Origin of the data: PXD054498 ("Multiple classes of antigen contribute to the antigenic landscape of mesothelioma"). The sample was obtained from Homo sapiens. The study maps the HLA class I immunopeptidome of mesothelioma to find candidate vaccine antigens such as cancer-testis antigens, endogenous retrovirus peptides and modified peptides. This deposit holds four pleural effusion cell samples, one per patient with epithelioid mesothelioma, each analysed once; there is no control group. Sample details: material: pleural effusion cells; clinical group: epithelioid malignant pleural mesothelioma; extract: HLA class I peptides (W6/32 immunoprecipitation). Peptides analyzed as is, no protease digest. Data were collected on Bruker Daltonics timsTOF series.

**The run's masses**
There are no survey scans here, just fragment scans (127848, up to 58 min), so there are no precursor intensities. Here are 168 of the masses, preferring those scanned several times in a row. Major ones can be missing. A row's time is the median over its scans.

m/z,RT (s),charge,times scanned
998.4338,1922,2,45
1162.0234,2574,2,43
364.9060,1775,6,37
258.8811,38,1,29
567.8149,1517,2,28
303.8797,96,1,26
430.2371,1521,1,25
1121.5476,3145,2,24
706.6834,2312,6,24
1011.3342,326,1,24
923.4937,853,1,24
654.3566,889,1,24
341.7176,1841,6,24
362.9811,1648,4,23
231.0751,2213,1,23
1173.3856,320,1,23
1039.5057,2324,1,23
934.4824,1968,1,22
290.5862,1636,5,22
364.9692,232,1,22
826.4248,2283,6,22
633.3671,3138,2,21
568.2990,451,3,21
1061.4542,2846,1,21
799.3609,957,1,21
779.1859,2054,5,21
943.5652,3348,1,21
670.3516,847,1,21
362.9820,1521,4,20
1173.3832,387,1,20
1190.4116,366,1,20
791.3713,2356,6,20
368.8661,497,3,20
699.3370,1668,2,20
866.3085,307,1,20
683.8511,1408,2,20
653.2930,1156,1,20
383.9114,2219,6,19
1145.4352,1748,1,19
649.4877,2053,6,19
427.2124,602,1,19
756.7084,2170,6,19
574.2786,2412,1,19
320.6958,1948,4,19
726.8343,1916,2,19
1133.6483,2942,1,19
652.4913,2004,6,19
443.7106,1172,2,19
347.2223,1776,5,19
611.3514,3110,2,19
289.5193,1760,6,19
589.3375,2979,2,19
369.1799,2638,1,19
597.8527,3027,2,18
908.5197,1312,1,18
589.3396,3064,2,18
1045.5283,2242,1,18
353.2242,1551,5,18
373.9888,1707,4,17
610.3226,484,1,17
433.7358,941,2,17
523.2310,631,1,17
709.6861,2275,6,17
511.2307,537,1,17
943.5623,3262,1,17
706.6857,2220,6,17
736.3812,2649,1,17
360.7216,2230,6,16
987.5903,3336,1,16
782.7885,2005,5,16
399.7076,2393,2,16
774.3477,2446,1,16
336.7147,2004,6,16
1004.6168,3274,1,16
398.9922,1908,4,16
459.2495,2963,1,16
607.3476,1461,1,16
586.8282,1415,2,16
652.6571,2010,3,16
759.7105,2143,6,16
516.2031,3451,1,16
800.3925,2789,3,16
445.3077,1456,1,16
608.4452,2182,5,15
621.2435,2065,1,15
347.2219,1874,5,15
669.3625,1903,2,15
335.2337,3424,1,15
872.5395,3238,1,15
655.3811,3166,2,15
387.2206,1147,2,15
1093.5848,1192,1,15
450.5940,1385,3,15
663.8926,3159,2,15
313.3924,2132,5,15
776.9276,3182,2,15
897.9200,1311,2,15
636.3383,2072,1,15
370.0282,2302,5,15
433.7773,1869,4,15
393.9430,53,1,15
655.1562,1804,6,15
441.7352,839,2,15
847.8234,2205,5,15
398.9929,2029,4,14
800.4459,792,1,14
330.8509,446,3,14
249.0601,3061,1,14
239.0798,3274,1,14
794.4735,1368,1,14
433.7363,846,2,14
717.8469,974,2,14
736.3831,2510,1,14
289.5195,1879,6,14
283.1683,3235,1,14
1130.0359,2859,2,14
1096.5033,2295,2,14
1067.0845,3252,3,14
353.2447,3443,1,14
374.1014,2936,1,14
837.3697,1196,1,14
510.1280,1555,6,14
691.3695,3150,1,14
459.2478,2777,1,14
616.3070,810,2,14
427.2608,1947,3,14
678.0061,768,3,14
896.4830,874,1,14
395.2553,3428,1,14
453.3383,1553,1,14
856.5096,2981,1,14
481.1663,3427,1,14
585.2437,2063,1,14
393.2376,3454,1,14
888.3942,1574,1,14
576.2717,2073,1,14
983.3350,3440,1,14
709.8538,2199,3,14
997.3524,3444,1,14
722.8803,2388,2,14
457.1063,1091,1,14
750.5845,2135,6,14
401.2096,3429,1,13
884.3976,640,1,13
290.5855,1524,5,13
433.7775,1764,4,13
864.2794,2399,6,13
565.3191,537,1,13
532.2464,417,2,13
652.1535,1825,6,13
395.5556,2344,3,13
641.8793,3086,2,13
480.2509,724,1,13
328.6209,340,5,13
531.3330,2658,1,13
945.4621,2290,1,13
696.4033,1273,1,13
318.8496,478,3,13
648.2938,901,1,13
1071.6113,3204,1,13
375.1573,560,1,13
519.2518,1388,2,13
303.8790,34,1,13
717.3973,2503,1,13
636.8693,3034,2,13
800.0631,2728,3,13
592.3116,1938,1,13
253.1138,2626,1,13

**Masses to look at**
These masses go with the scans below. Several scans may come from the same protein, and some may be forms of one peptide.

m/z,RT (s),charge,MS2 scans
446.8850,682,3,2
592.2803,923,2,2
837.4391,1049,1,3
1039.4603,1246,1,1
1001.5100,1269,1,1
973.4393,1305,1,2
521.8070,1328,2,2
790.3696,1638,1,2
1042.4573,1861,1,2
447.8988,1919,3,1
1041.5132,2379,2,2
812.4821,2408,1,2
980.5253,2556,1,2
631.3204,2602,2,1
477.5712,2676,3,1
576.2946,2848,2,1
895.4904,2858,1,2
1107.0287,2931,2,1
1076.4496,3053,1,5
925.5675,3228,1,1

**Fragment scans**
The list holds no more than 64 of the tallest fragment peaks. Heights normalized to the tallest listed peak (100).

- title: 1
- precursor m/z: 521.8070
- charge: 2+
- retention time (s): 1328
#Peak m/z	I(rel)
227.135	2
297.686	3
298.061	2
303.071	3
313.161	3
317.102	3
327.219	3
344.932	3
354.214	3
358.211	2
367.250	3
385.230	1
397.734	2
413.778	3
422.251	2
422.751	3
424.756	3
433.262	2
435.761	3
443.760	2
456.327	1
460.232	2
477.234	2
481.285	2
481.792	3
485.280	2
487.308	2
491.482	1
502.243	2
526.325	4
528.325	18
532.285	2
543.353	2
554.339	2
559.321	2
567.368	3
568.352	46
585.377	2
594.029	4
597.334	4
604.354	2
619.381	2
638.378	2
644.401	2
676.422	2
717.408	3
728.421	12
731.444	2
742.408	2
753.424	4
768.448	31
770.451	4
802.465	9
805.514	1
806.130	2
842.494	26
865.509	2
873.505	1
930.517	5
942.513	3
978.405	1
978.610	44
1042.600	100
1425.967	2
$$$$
Matched peaks: no assignments
Likeliest peptide: no reliable match

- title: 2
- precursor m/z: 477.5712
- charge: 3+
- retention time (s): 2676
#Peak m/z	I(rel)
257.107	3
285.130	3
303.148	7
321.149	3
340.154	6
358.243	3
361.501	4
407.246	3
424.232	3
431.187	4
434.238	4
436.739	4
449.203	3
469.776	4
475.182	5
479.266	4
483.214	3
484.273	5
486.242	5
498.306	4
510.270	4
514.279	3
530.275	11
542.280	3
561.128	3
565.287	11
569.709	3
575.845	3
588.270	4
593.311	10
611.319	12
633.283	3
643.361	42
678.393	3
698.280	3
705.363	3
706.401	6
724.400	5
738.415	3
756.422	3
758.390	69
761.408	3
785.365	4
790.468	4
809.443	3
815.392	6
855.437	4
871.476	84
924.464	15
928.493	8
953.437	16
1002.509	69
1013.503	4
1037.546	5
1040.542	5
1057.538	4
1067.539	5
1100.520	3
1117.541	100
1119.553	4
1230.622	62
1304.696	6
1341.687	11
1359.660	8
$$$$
Matched peaks: 303.148 = y2, 530.275 = y4, 643.361 = y5, 758.390 = y6, 871.476 = y7, 1002.509 = y8, 1117.541 = y9, 1230.622 = y10, 1359.660 = y11, 1057.538 = b9, 285.130 = y2-18, 1100.520 = y9-17, 475.182 = int(DMLD), 498.306 = int(LDIR)
Likeliest peptide: AEIDMLDIRAHF - near certain
Protein: Annexin A4 (ANXA4, P09525)

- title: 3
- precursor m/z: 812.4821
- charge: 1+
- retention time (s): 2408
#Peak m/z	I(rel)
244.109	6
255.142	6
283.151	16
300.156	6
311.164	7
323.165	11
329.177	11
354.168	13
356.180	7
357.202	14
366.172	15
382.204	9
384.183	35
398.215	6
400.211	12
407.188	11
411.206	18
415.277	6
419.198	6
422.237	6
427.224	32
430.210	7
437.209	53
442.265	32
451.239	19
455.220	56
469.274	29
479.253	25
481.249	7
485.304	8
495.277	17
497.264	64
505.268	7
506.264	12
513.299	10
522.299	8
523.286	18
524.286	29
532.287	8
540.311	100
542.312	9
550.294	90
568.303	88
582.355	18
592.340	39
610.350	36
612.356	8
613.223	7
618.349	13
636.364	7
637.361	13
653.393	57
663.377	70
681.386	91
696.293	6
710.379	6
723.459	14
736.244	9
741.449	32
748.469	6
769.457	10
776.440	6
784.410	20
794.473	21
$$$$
Matched peaks: 741.449 = y8, 455.220 = b6, 568.303 = b7, 681.386 = b8, 437.209 = b6-18, 550.294 = b7-18, 663.377 = b8-18, 427.224 = a6, 540.311 = a7, 653.393 = a8, 794.473 = prec-18, 329.177 = int(GGTL), 384.183 = int(PAGGT), 497.264 = int(PAGGTL)
Likeliest peptide: APAGGTLLL - near certain
Protein: Transmembrane protein 256 (TMEM256, Q8N2U0)

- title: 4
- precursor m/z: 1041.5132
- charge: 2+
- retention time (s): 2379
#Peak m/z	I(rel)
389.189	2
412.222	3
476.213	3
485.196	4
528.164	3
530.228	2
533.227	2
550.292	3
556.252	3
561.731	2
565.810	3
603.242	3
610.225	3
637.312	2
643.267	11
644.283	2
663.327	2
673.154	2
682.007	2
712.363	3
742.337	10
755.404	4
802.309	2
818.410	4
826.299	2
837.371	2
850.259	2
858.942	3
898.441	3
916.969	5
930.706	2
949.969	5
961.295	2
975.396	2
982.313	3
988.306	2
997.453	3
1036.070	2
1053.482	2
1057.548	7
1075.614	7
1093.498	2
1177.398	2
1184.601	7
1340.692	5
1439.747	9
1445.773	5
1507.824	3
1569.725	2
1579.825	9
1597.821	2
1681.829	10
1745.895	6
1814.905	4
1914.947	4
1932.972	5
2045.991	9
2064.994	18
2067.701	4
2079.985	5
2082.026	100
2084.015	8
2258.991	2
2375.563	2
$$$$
Matched peaks: 485.196 = y4, 556.252 = y5, 643.267 = y6, 742.337 = y7, 898.441 = y9, 1184.601 = b11, 1340.692 = b13, 1439.747 = b14, 1597.821 = b16, 1932.972 = b19, 755.404 = b15-17(2+), 1579.825 = b16-18, 1814.905 = b18-17, 1914.947 = b19-18, 2082.026 = prec
Likeliest peptide: LAENGRLSNTQGVVSAFSTM - very likely
Protein: ATP synthase peripheral stalk subunit OSCP, mitochondrial (ATP5PO, P48047)

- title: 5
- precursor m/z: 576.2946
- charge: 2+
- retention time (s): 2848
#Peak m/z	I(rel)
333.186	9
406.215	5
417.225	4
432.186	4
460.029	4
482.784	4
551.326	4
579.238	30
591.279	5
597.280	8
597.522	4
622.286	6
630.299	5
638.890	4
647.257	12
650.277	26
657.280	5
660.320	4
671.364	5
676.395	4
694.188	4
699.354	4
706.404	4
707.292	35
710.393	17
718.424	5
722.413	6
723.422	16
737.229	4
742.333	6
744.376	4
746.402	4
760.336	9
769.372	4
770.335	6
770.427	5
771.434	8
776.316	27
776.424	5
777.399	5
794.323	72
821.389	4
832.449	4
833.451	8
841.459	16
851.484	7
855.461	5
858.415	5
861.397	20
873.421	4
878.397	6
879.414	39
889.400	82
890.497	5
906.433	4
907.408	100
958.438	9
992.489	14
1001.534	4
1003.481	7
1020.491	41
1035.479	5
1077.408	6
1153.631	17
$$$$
Matched peaks: 841.459 = y8, 579.238 = b4, 650.277 = b5, 707.292 = b6, 794.323 = b7, 907.408 = b8, 1020.491 = b9, 776.316 = b7-18, 889.400 = b8-18, 622.286 = a5, 879.414 = a8, 992.489 = a9
Likeliest peptide: FYMHAGSLLL - near certain
Protein: E3 SUMO-protein ligase RanBP2 (RANBP2, P49792) (or a close relative)

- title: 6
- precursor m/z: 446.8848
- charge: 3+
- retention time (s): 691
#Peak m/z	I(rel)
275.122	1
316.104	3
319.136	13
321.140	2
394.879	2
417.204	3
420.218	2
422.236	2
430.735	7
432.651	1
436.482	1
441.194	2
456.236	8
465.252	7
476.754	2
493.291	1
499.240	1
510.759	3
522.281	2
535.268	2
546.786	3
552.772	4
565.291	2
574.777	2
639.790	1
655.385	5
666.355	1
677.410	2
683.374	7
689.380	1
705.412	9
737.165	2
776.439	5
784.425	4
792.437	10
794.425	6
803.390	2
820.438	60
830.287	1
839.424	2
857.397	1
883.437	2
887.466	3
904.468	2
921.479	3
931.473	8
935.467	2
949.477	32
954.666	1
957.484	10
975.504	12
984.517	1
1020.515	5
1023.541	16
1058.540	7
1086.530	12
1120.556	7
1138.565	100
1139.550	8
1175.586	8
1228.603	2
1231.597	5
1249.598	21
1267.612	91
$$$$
Matched peaks: 319.136 = y2, 839.424 = y6, 420.218 = y6(2+), 476.754 = y7(2+), 1023.541 = y8, 1138.565 = y9, 1267.612 = y10, 316.104 = b3, 883.437 = b8, 1020.515 = b9, 510.759 = b9(2+), 935.467 = y7-17, 1120.556 = y9-18, 1249.598 = y10-18, 1139.550 = b10-18, 275.122 = int(HH)
Likeliest peptide: AEDAIRNLHHY - near certain
Protein: RNA-binding protein 4 (RBM4, Q9BWF3) (or a close relative)

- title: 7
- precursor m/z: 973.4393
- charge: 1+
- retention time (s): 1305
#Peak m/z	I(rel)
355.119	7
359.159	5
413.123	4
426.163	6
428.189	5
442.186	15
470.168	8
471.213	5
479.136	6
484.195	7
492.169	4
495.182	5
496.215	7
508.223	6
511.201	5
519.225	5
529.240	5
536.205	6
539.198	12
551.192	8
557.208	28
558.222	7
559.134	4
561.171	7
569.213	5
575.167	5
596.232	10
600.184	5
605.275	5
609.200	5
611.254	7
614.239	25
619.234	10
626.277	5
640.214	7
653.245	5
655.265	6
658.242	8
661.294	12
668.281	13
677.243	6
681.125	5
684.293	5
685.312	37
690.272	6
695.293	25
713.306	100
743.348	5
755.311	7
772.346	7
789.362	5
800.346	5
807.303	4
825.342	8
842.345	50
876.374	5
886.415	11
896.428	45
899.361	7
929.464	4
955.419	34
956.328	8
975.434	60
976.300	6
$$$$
Matched peaks: 661.294 = y6, 789.362 = y7, 886.415 = y8, 442.186 = b4, 557.208 = b5, 614.239 = b6, 713.306 = b7, 842.345 = b8, 772.346 = y7-17, 539.198 = b5-18, 596.232 = b6-18, 695.293 = b7-18, 825.342 = b8-17, 685.312 = a7, 955.419 = prec-18, 626.277 = int(PQEDGV)
Likeliest peptide: SPQEDGVEL - near certain
Protein: DNA topoisomerase 2-alpha (TOP2A, P11388)

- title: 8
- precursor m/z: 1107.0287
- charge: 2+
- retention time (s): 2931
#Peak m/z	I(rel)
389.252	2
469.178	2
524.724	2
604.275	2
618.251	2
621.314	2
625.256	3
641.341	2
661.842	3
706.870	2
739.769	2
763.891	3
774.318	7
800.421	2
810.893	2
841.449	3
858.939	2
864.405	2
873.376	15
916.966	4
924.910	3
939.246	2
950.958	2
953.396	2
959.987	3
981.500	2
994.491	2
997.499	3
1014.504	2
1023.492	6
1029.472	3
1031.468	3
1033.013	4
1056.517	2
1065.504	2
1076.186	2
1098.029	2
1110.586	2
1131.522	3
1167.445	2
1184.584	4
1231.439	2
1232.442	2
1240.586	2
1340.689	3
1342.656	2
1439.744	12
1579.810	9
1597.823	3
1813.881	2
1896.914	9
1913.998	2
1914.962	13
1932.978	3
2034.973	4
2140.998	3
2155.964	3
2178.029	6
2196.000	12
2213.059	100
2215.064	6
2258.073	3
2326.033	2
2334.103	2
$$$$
Compared with scan 4, this peptide measures about 131.03 Da heavier. Recurring here: scan 4's b11, b13, b14, b16 and b19. Moved by the same mass: scan 4's y7 to 873.376 (y8 here), y9 to 1029.472 (y10 here).
Matched peaks: 469.178 = y4, 774.318 = y7, 873.376 = y8, 1029.472 = y10, 641.341 = b6, 841.449 = b8, 1056.517 = b10, 1184.584 = b11, 621.314 = b12(2+), 1340.689 = b13, 1439.744 = b14, 763.891 = b15(2+), 1597.823 = b16, 1932.978 = b19, 1240.586 = y12-18, 661.842 = b13-18(2+), 1579.810 = b16-18, 1813.881 = b18-18, 1914.962 = b19-18, 1023.492 = b20-18(2+), 1098.029 = prec-18(2+), 2213.059 = prec
Likeliest peptide: LAENGRLSNTQGVVSAFSTMM - near certain
Protein: ATP synthase peripheral stalk subunit OSCP, mitochondrial (ATP5PO, P48047)

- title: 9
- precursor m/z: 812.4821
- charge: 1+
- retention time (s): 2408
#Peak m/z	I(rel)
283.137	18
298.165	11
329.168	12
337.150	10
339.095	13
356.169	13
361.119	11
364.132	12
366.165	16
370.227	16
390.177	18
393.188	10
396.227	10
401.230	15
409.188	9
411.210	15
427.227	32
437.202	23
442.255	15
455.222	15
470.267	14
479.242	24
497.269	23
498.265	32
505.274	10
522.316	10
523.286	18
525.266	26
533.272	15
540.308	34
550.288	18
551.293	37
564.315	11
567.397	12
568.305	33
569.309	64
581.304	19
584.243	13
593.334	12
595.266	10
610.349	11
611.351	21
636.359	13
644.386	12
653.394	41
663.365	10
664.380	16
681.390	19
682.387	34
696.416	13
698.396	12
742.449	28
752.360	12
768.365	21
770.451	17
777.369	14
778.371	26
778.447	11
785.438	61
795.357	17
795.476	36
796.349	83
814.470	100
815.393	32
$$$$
Same precursor as scan 3 and at about the same time. Recurring here: that scan's b6, b7 and b8.
Matched peaks: 644.386 = y7, 455.222 = b6, 568.305 = b7, 681.390 = b8, 437.202 = b6-18, 550.288 = b7-18, 663.365 = b8-18, 427.227 = a6, 540.308 = a7, 653.394 = a8, 795.476 = prec-17
Likeliest peptide: APAGGTLLL - very likely
Protein: Transmembrane protein 256 (TMEM256, Q8N2U0)

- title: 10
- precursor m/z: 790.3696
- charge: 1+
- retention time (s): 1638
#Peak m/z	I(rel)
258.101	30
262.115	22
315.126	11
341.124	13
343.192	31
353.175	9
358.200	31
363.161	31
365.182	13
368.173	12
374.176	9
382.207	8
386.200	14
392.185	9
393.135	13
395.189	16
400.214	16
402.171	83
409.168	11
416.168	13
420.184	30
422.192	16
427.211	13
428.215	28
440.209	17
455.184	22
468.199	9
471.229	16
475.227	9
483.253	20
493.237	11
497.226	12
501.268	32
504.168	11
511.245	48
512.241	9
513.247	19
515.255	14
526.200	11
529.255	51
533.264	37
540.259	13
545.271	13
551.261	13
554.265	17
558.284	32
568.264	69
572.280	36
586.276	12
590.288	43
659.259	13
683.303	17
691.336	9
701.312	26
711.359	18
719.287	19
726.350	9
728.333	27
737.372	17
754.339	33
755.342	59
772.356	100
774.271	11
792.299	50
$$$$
Matched peaks: 262.115 = y2, 363.161 = y3, 420.184 = y4, 533.264 = y5, 590.288 = y6, 258.101 = b3, 428.215 = b5, 529.255 = b6, 586.276 = b7, 402.171 = y4-18, 515.255 = y5-18, 572.280 = y6-18, 701.312 = y7-18, 353.175 = b4-18, 511.245 = b6-18, 568.264 = b7-18, 400.214 = a5, 501.268 = a6, 558.284 = a7, 772.356 = prec-18, 512.241 = b6-18+i
Likeliest peptide: AEGIGTGW - near certain
Protein: DNA topoisomerase 2-alpha (TOP2A, P11388) (or a close relative)

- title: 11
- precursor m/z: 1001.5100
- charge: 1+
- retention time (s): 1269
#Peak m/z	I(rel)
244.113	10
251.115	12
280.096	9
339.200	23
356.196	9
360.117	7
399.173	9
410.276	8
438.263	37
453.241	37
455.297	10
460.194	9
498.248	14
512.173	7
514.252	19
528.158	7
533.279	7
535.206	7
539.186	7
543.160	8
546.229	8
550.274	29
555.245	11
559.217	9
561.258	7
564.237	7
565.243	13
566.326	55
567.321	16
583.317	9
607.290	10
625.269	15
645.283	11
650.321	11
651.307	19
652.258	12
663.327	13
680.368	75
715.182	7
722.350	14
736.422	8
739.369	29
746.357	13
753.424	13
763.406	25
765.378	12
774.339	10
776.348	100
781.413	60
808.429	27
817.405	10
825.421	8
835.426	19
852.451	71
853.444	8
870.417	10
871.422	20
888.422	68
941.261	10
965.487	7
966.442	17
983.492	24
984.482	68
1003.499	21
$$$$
Matched peaks: 564.237 = y5, 888.422 = y8, 339.200 = b3, 438.263 = b4, 566.326 = b5, 680.368 = b6, 781.413 = b7, 852.451 = b8, 546.229 = y5-18, 774.339 = y7-17, 870.417 = y8-18, 763.406 = b7-18, 835.426 = b8-17, 410.276 = a4, 753.424 = a7, 983.492 = prec-18, 984.482 = prec-17, 356.196 = int(QVQ), 453.241 = int(PQVQ), 567.321 = b5+i, 853.444 = b8+i
Likeliest peptide: LPQVQNTAM - near certain
Protein: RNA-binding protein 4 (RBM4, Q9BWF3)

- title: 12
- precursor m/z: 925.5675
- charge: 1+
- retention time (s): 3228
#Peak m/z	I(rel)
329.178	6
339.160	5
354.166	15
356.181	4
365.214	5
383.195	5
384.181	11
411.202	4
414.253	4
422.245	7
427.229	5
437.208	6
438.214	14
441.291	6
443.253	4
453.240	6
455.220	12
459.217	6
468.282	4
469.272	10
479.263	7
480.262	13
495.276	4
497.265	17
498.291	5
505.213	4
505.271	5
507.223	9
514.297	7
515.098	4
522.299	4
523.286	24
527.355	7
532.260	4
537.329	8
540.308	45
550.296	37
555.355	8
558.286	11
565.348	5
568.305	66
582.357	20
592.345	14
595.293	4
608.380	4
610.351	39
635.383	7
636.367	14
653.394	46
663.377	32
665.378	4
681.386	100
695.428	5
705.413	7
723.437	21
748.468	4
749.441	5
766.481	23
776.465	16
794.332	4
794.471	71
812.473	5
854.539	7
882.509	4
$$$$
Against scan 3, this peptide measures about 113.09 Da heavier. The peaks in common include that scan's b6, b7 and b8.
Matched peaks: 455.220 = b6, 568.305 = b7, 681.386 = b8, 794.471 = b9, 437.208 = b6-18, 550.296 = b7-18, 663.377 = b8-18, 776.465 = b9-18, 427.229 = a6, 540.308 = a7, 653.394 = a8, 766.481 = a9, 329.178 = int(GGTL), 384.181 = int(PAGGT), 497.265 = int(PAGGTL)
Likeliest peptide: APAGGTLLLL - near certain
Protein: Transmembrane protein 256 (TMEM256, Q8N2U0)

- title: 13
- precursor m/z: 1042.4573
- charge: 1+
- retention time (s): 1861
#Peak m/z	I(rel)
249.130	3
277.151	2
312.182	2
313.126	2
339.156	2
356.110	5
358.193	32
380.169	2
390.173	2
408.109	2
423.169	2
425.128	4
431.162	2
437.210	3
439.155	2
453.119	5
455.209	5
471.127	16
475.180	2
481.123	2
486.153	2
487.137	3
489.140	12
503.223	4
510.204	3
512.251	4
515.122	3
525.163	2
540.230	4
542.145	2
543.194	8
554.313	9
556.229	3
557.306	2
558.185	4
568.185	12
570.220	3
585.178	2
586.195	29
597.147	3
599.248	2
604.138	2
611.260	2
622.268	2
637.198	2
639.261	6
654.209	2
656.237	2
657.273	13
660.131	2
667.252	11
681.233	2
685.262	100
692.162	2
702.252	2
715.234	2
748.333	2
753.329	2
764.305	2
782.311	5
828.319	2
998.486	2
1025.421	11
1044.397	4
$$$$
Matched peaks: 358.193 = y3, 554.313 = y5, 489.140 = b4, 586.195 = b5, 685.262 = b6, 782.311 = b7, 471.127 = b4-18, 568.185 = b5-18, 667.252 = b6-18, 764.305 = b7-18, 657.273 = a6, 1025.421 = prec-17
Likeliest peptide: EEDDPVPEI - near certain
Protein: Transitional endoplasmic reticulum ATPase (VCP, P55072)

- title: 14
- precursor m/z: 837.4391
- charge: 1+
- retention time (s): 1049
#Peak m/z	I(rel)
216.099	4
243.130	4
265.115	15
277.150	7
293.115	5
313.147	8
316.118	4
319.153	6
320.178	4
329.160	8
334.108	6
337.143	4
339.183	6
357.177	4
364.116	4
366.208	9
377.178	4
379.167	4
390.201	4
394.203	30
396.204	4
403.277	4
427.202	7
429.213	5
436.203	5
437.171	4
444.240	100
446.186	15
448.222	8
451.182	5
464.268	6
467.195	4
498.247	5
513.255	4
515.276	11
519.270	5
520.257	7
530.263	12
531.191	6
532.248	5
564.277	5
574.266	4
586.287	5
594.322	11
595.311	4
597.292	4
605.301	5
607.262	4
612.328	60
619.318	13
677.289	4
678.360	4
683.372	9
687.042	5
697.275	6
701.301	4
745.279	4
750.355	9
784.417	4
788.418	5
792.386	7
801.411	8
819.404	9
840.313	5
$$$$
Matched peaks: 444.240 = y4, 515.276 = y5, 612.328 = y6, 394.203 = b5, 619.318 = b7, 498.247 = y5-17, 594.322 = y6-18, 366.208 = a5, 216.099 = int(QS), 313.147 = int(PQS)
Likeliest peptide: GPAPAPQSL - near certain
Protein: Gamma-tubulin complex component 3 (TUBGCP3, Q96CW5)

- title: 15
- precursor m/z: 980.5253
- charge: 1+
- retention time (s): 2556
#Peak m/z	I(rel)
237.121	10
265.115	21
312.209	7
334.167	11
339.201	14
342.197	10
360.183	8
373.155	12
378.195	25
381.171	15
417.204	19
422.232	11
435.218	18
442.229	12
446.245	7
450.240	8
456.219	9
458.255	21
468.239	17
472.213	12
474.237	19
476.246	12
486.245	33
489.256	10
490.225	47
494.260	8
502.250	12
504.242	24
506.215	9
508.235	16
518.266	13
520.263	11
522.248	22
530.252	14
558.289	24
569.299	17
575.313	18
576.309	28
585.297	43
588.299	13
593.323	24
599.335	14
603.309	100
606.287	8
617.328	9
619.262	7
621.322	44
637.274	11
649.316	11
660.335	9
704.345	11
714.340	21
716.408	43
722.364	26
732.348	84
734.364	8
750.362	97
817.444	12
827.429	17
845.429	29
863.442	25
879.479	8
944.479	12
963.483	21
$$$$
Matched peaks: 716.408 = y7, 879.479 = y8, 265.115 = b2, 378.195 = b3, 435.218 = b4, 522.248 = b5, 621.322 = b6, 750.362 = b7, 863.442 = b8, 342.197 = y3-18, 417.204 = b4-18, 504.242 = b5-18, 603.309 = b6-18, 732.348 = b7-18, 845.429 = b8-18, 237.121 = a2, 494.260 = a5, 593.323 = a6, 722.364 = a7, 963.483 = prec-17, 334.167 = int(YIG)
Likeliest peptide: TYIGSVELV - near certain
Protein: DNA topoisomerase 2-alpha (TOP2A, P11388)

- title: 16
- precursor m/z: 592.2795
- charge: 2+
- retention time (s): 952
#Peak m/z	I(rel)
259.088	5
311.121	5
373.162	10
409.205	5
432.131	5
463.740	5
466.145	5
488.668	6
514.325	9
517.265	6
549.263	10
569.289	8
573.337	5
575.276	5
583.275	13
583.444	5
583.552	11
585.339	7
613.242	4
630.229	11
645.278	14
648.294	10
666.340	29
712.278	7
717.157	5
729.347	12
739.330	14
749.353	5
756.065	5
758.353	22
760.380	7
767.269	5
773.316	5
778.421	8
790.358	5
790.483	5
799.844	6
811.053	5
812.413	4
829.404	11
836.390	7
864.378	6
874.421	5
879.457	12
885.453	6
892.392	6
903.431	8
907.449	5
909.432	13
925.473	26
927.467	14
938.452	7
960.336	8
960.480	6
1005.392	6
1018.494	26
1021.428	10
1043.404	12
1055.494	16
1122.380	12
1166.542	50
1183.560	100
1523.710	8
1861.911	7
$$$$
Matched peaks: 409.205 = y3, 666.340 = y6, 925.473 = y8, 259.088 = b2, 903.431 = b8, 1018.494 = b9, 907.449 = y8-18, 758.353 = b7-17, 885.453 = b8-18, 583.275 = prec-18(2+), 1183.560 = prec
Likeliest peptide: EEMKSGLKDF - near certain
Protein: E3 SUMO-protein ligase RanBP2 (RANBP2, P49792) (or a close relative)

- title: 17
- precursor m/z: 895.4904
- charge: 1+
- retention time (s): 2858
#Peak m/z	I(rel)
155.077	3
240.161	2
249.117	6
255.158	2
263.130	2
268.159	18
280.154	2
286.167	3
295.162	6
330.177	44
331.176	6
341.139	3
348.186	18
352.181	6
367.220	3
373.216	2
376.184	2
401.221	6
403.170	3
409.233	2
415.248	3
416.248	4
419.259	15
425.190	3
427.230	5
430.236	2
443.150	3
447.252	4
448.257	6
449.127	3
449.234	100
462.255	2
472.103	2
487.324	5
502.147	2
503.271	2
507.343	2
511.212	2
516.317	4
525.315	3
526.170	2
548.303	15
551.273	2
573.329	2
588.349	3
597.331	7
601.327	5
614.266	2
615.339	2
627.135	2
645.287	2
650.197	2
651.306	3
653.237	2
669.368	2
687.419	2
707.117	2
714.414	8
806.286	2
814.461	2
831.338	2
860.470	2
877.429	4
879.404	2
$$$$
Matched peaks: 295.162 = y2, 352.181 = y3, 449.234 = y4, 548.303 = y5, 348.186 = b3, 447.252 = b4, 601.327 = b6, 714.414 = b7, 419.259 = a4, 573.329 = a6, 155.077 = int(PG), 249.117 = int(TF), 268.159 = int(PGL)
Likeliest peptide: VTFVPGLY - near certain
Protein: DNA topoisomerase 2-alpha (TOP2A, P11388) (or a close relative)

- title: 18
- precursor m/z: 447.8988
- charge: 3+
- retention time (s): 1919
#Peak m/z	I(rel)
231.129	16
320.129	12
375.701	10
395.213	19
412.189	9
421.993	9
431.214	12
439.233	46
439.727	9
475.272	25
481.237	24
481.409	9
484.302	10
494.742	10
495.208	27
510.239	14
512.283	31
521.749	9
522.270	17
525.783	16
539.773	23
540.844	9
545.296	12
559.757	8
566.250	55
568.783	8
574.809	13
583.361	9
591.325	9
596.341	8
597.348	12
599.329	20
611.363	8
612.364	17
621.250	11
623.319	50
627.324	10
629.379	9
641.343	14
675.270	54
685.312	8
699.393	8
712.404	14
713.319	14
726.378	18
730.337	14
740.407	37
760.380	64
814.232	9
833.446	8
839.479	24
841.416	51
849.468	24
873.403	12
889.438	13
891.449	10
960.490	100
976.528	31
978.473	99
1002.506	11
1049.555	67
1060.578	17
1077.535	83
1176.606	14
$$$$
Matched peaks: 629.379 = y5, 891.449 = y7, 566.250 = b5, 713.319 = b6, 841.416 = b7, 978.473 = b8, 1077.535 = b9, 1176.606 = b10, 627.324 = y10-17(2+), 320.129 = b3-18, 1049.555 = a9, 495.208 = int(EHLD)
Likeliest peptide: AEHLDFKHVVF - near certain
Protein: E3 SUMO-protein ligase RanBP2 (RANBP2, P49792)

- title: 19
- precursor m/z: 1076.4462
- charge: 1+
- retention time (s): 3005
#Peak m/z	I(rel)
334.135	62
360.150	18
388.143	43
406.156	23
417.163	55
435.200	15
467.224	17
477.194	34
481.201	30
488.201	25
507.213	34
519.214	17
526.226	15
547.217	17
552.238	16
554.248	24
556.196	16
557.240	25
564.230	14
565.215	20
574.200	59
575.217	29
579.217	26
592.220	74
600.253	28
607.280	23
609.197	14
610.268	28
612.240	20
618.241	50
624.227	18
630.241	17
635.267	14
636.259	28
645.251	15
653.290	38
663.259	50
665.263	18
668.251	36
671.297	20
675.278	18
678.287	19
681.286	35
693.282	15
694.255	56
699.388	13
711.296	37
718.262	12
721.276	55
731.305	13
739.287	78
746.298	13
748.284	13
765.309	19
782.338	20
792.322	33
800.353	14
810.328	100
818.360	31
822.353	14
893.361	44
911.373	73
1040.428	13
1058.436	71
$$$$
Matched peaks: 600.253 = y5, 671.297 = y6, 818.360 = y7, 406.156 = b3, 477.194 = b4, 592.220 = b5, 739.287 = b6, 810.328 = b7, 911.373 = b8, 467.224 = y4-18, 653.290 = y6-18, 800.353 = y7-18, 574.200 = b5-18, 721.276 = b6-18, 792.322 = b7-18, 893.361 = b8-18, 564.230 = a5, 711.296 = a6, 782.338 = a7, 1058.436 = prec-18, 334.135 = int(FAD), 481.201 = int(FADF)
Likeliest peptide: EEFADFATF - near certain
Protein: Aftiphilin (AFTPH, Q6ULP2)

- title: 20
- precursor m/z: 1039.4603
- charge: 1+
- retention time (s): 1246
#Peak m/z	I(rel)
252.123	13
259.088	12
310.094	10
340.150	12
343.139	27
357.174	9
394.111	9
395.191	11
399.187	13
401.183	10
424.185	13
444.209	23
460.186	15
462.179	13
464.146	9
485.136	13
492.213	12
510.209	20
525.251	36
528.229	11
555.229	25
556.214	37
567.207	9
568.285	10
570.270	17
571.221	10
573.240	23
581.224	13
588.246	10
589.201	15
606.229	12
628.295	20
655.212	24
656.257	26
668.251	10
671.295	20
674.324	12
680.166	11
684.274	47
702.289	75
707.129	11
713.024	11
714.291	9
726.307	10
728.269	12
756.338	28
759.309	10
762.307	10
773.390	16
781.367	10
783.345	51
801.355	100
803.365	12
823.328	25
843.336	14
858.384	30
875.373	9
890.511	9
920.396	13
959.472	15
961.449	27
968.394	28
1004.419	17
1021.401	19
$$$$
Matched peaks: 781.367 = y7, 259.088 = b2, 573.240 = b5, 702.289 = b6, 801.355 = b7, 858.384 = b8, 555.229 = b5-18, 556.214 = b5-17, 684.274 = b6-18, 783.345 = b7-18, 357.174 = int(LNE), 444.209 = int(ESLN)
Likeliest peptide: EESLNEVGY - near certain
Protein: Transitional endoplasmic reticulum ATPase (VCP, P55072)

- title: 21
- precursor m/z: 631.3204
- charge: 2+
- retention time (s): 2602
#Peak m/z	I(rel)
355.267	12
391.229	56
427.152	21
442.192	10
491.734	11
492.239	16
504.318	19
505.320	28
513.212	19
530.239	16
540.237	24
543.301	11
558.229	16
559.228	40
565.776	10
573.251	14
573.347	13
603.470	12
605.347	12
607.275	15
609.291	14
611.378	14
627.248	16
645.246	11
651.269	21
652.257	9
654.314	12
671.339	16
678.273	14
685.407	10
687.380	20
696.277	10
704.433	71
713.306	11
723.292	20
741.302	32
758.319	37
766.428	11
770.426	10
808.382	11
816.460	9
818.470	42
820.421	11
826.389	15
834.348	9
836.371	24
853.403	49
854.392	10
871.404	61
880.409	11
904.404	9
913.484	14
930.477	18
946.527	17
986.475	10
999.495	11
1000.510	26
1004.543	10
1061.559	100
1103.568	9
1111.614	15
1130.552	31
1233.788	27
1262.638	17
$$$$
Matched peaks: 391.229 = y3, 504.318 = y4, 704.433 = y6, 818.470 = y7, 946.527 = y8, 1061.559 = y9, 558.229 = b5, 645.246 = b6, 758.319 = b7, 871.404 = b8, 999.495 = b9, 1130.552 = b10, 565.776 = b10(2+), 427.152 = b4-17, 627.248 = b6-18, 741.302 = b7-17, 853.403 = b8-18, 854.392 = b8-17, 491.734 = b9-17(2+), 355.267 = int(LLK)
Likeliest peptide: AEDQNSLLKMI - near certain
Protein: E3 SUMO-protein ligase RanBP2 (RANBP2, P49792) (or a close relative)

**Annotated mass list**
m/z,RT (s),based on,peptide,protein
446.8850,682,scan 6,AEDAIRNLHHY,RBM4 (or a close relative)
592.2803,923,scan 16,EEMKSGLKDF,RANBP2 (or a close relative)
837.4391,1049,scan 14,GPAPAPQSL,TUBGCP3
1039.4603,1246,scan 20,EESLNEVGY,VCP
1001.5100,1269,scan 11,LPQVQNTAM,RBM4
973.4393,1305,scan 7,SPQEDGVEL,TOP2A
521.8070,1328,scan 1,unknown,-
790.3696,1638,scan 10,AEGIGTGW,TOP2A (or a close relative)
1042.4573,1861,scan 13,EEDDPVPEI,VCP
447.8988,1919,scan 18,AEHLDFKHVVF,RANBP2
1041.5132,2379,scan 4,LAENGRLSNTQGVVSAFSTM,ATP5PO
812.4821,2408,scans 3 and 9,APAGGTLLL,TMEM256
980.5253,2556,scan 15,TYIGSVELV,TOP2A
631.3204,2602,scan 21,AEDQNSLLKMI,RANBP2 (or a close relative)
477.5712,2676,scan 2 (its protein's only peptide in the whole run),AEIDMLDIRAHF,ANXA4 (rests on one peptide)
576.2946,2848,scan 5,FYMHAGSLLL,RANBP2 (or a close relative)
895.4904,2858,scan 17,VTFVPGLY,TOP2A (or a close relative)
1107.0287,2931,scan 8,LAENGRLSNTQGVVSAFSTMM,ATP5PO
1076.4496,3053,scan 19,EEFADFATF,AFTPH
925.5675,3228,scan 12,APAGGTLLLL,TMEM256

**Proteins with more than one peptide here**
- Scans 3, 9 and 12: 2 peptides of Transmembrane protein 256 (TMEM256, Q8N2U0). These scans cover residues 97-106 of its 113 residues.
- Scans 4 and 8: 2 peptides of ATP synthase peripheral stalk subunit OSCP, mitochondrial (ATP5PO, P48047). These scans cover residues 112-132 of its 213 residues.
- Scans 5, 16, 18 and 21: 4 peptides of E3 SUMO-protein ligase RanBP2 (RANBP2, P49792). These scans cover residues 289-298, 804-814, 2171-2180 and 3179-3189 of its 3224 residues. 3 of the peptides could also come from a close relative.
- Scans 6 and 11: 2 peptides of RNA-binding protein 4 (RBM4, Q9BWF3). These scans cover residues 48-58 and 252-260 of its 364 residues. 1 of the peptides could also come from a close relative.
- Scans 7, 10, 15 and 17: 4 peptides of DNA topoisomerase 2-alpha (TOP2A, P11388). These scans cover residues 49-57, 75-82, 853-860 and 1247-1255 of its 1531 residues. 2 of the peptides could also come from a close relative.
- Scans 13 and 20: 2 peptides of Transitional endoplasmic reticulum ATPase (VCP, P55072). These scans cover residues 195-203 and 723-731 of its 806 residues.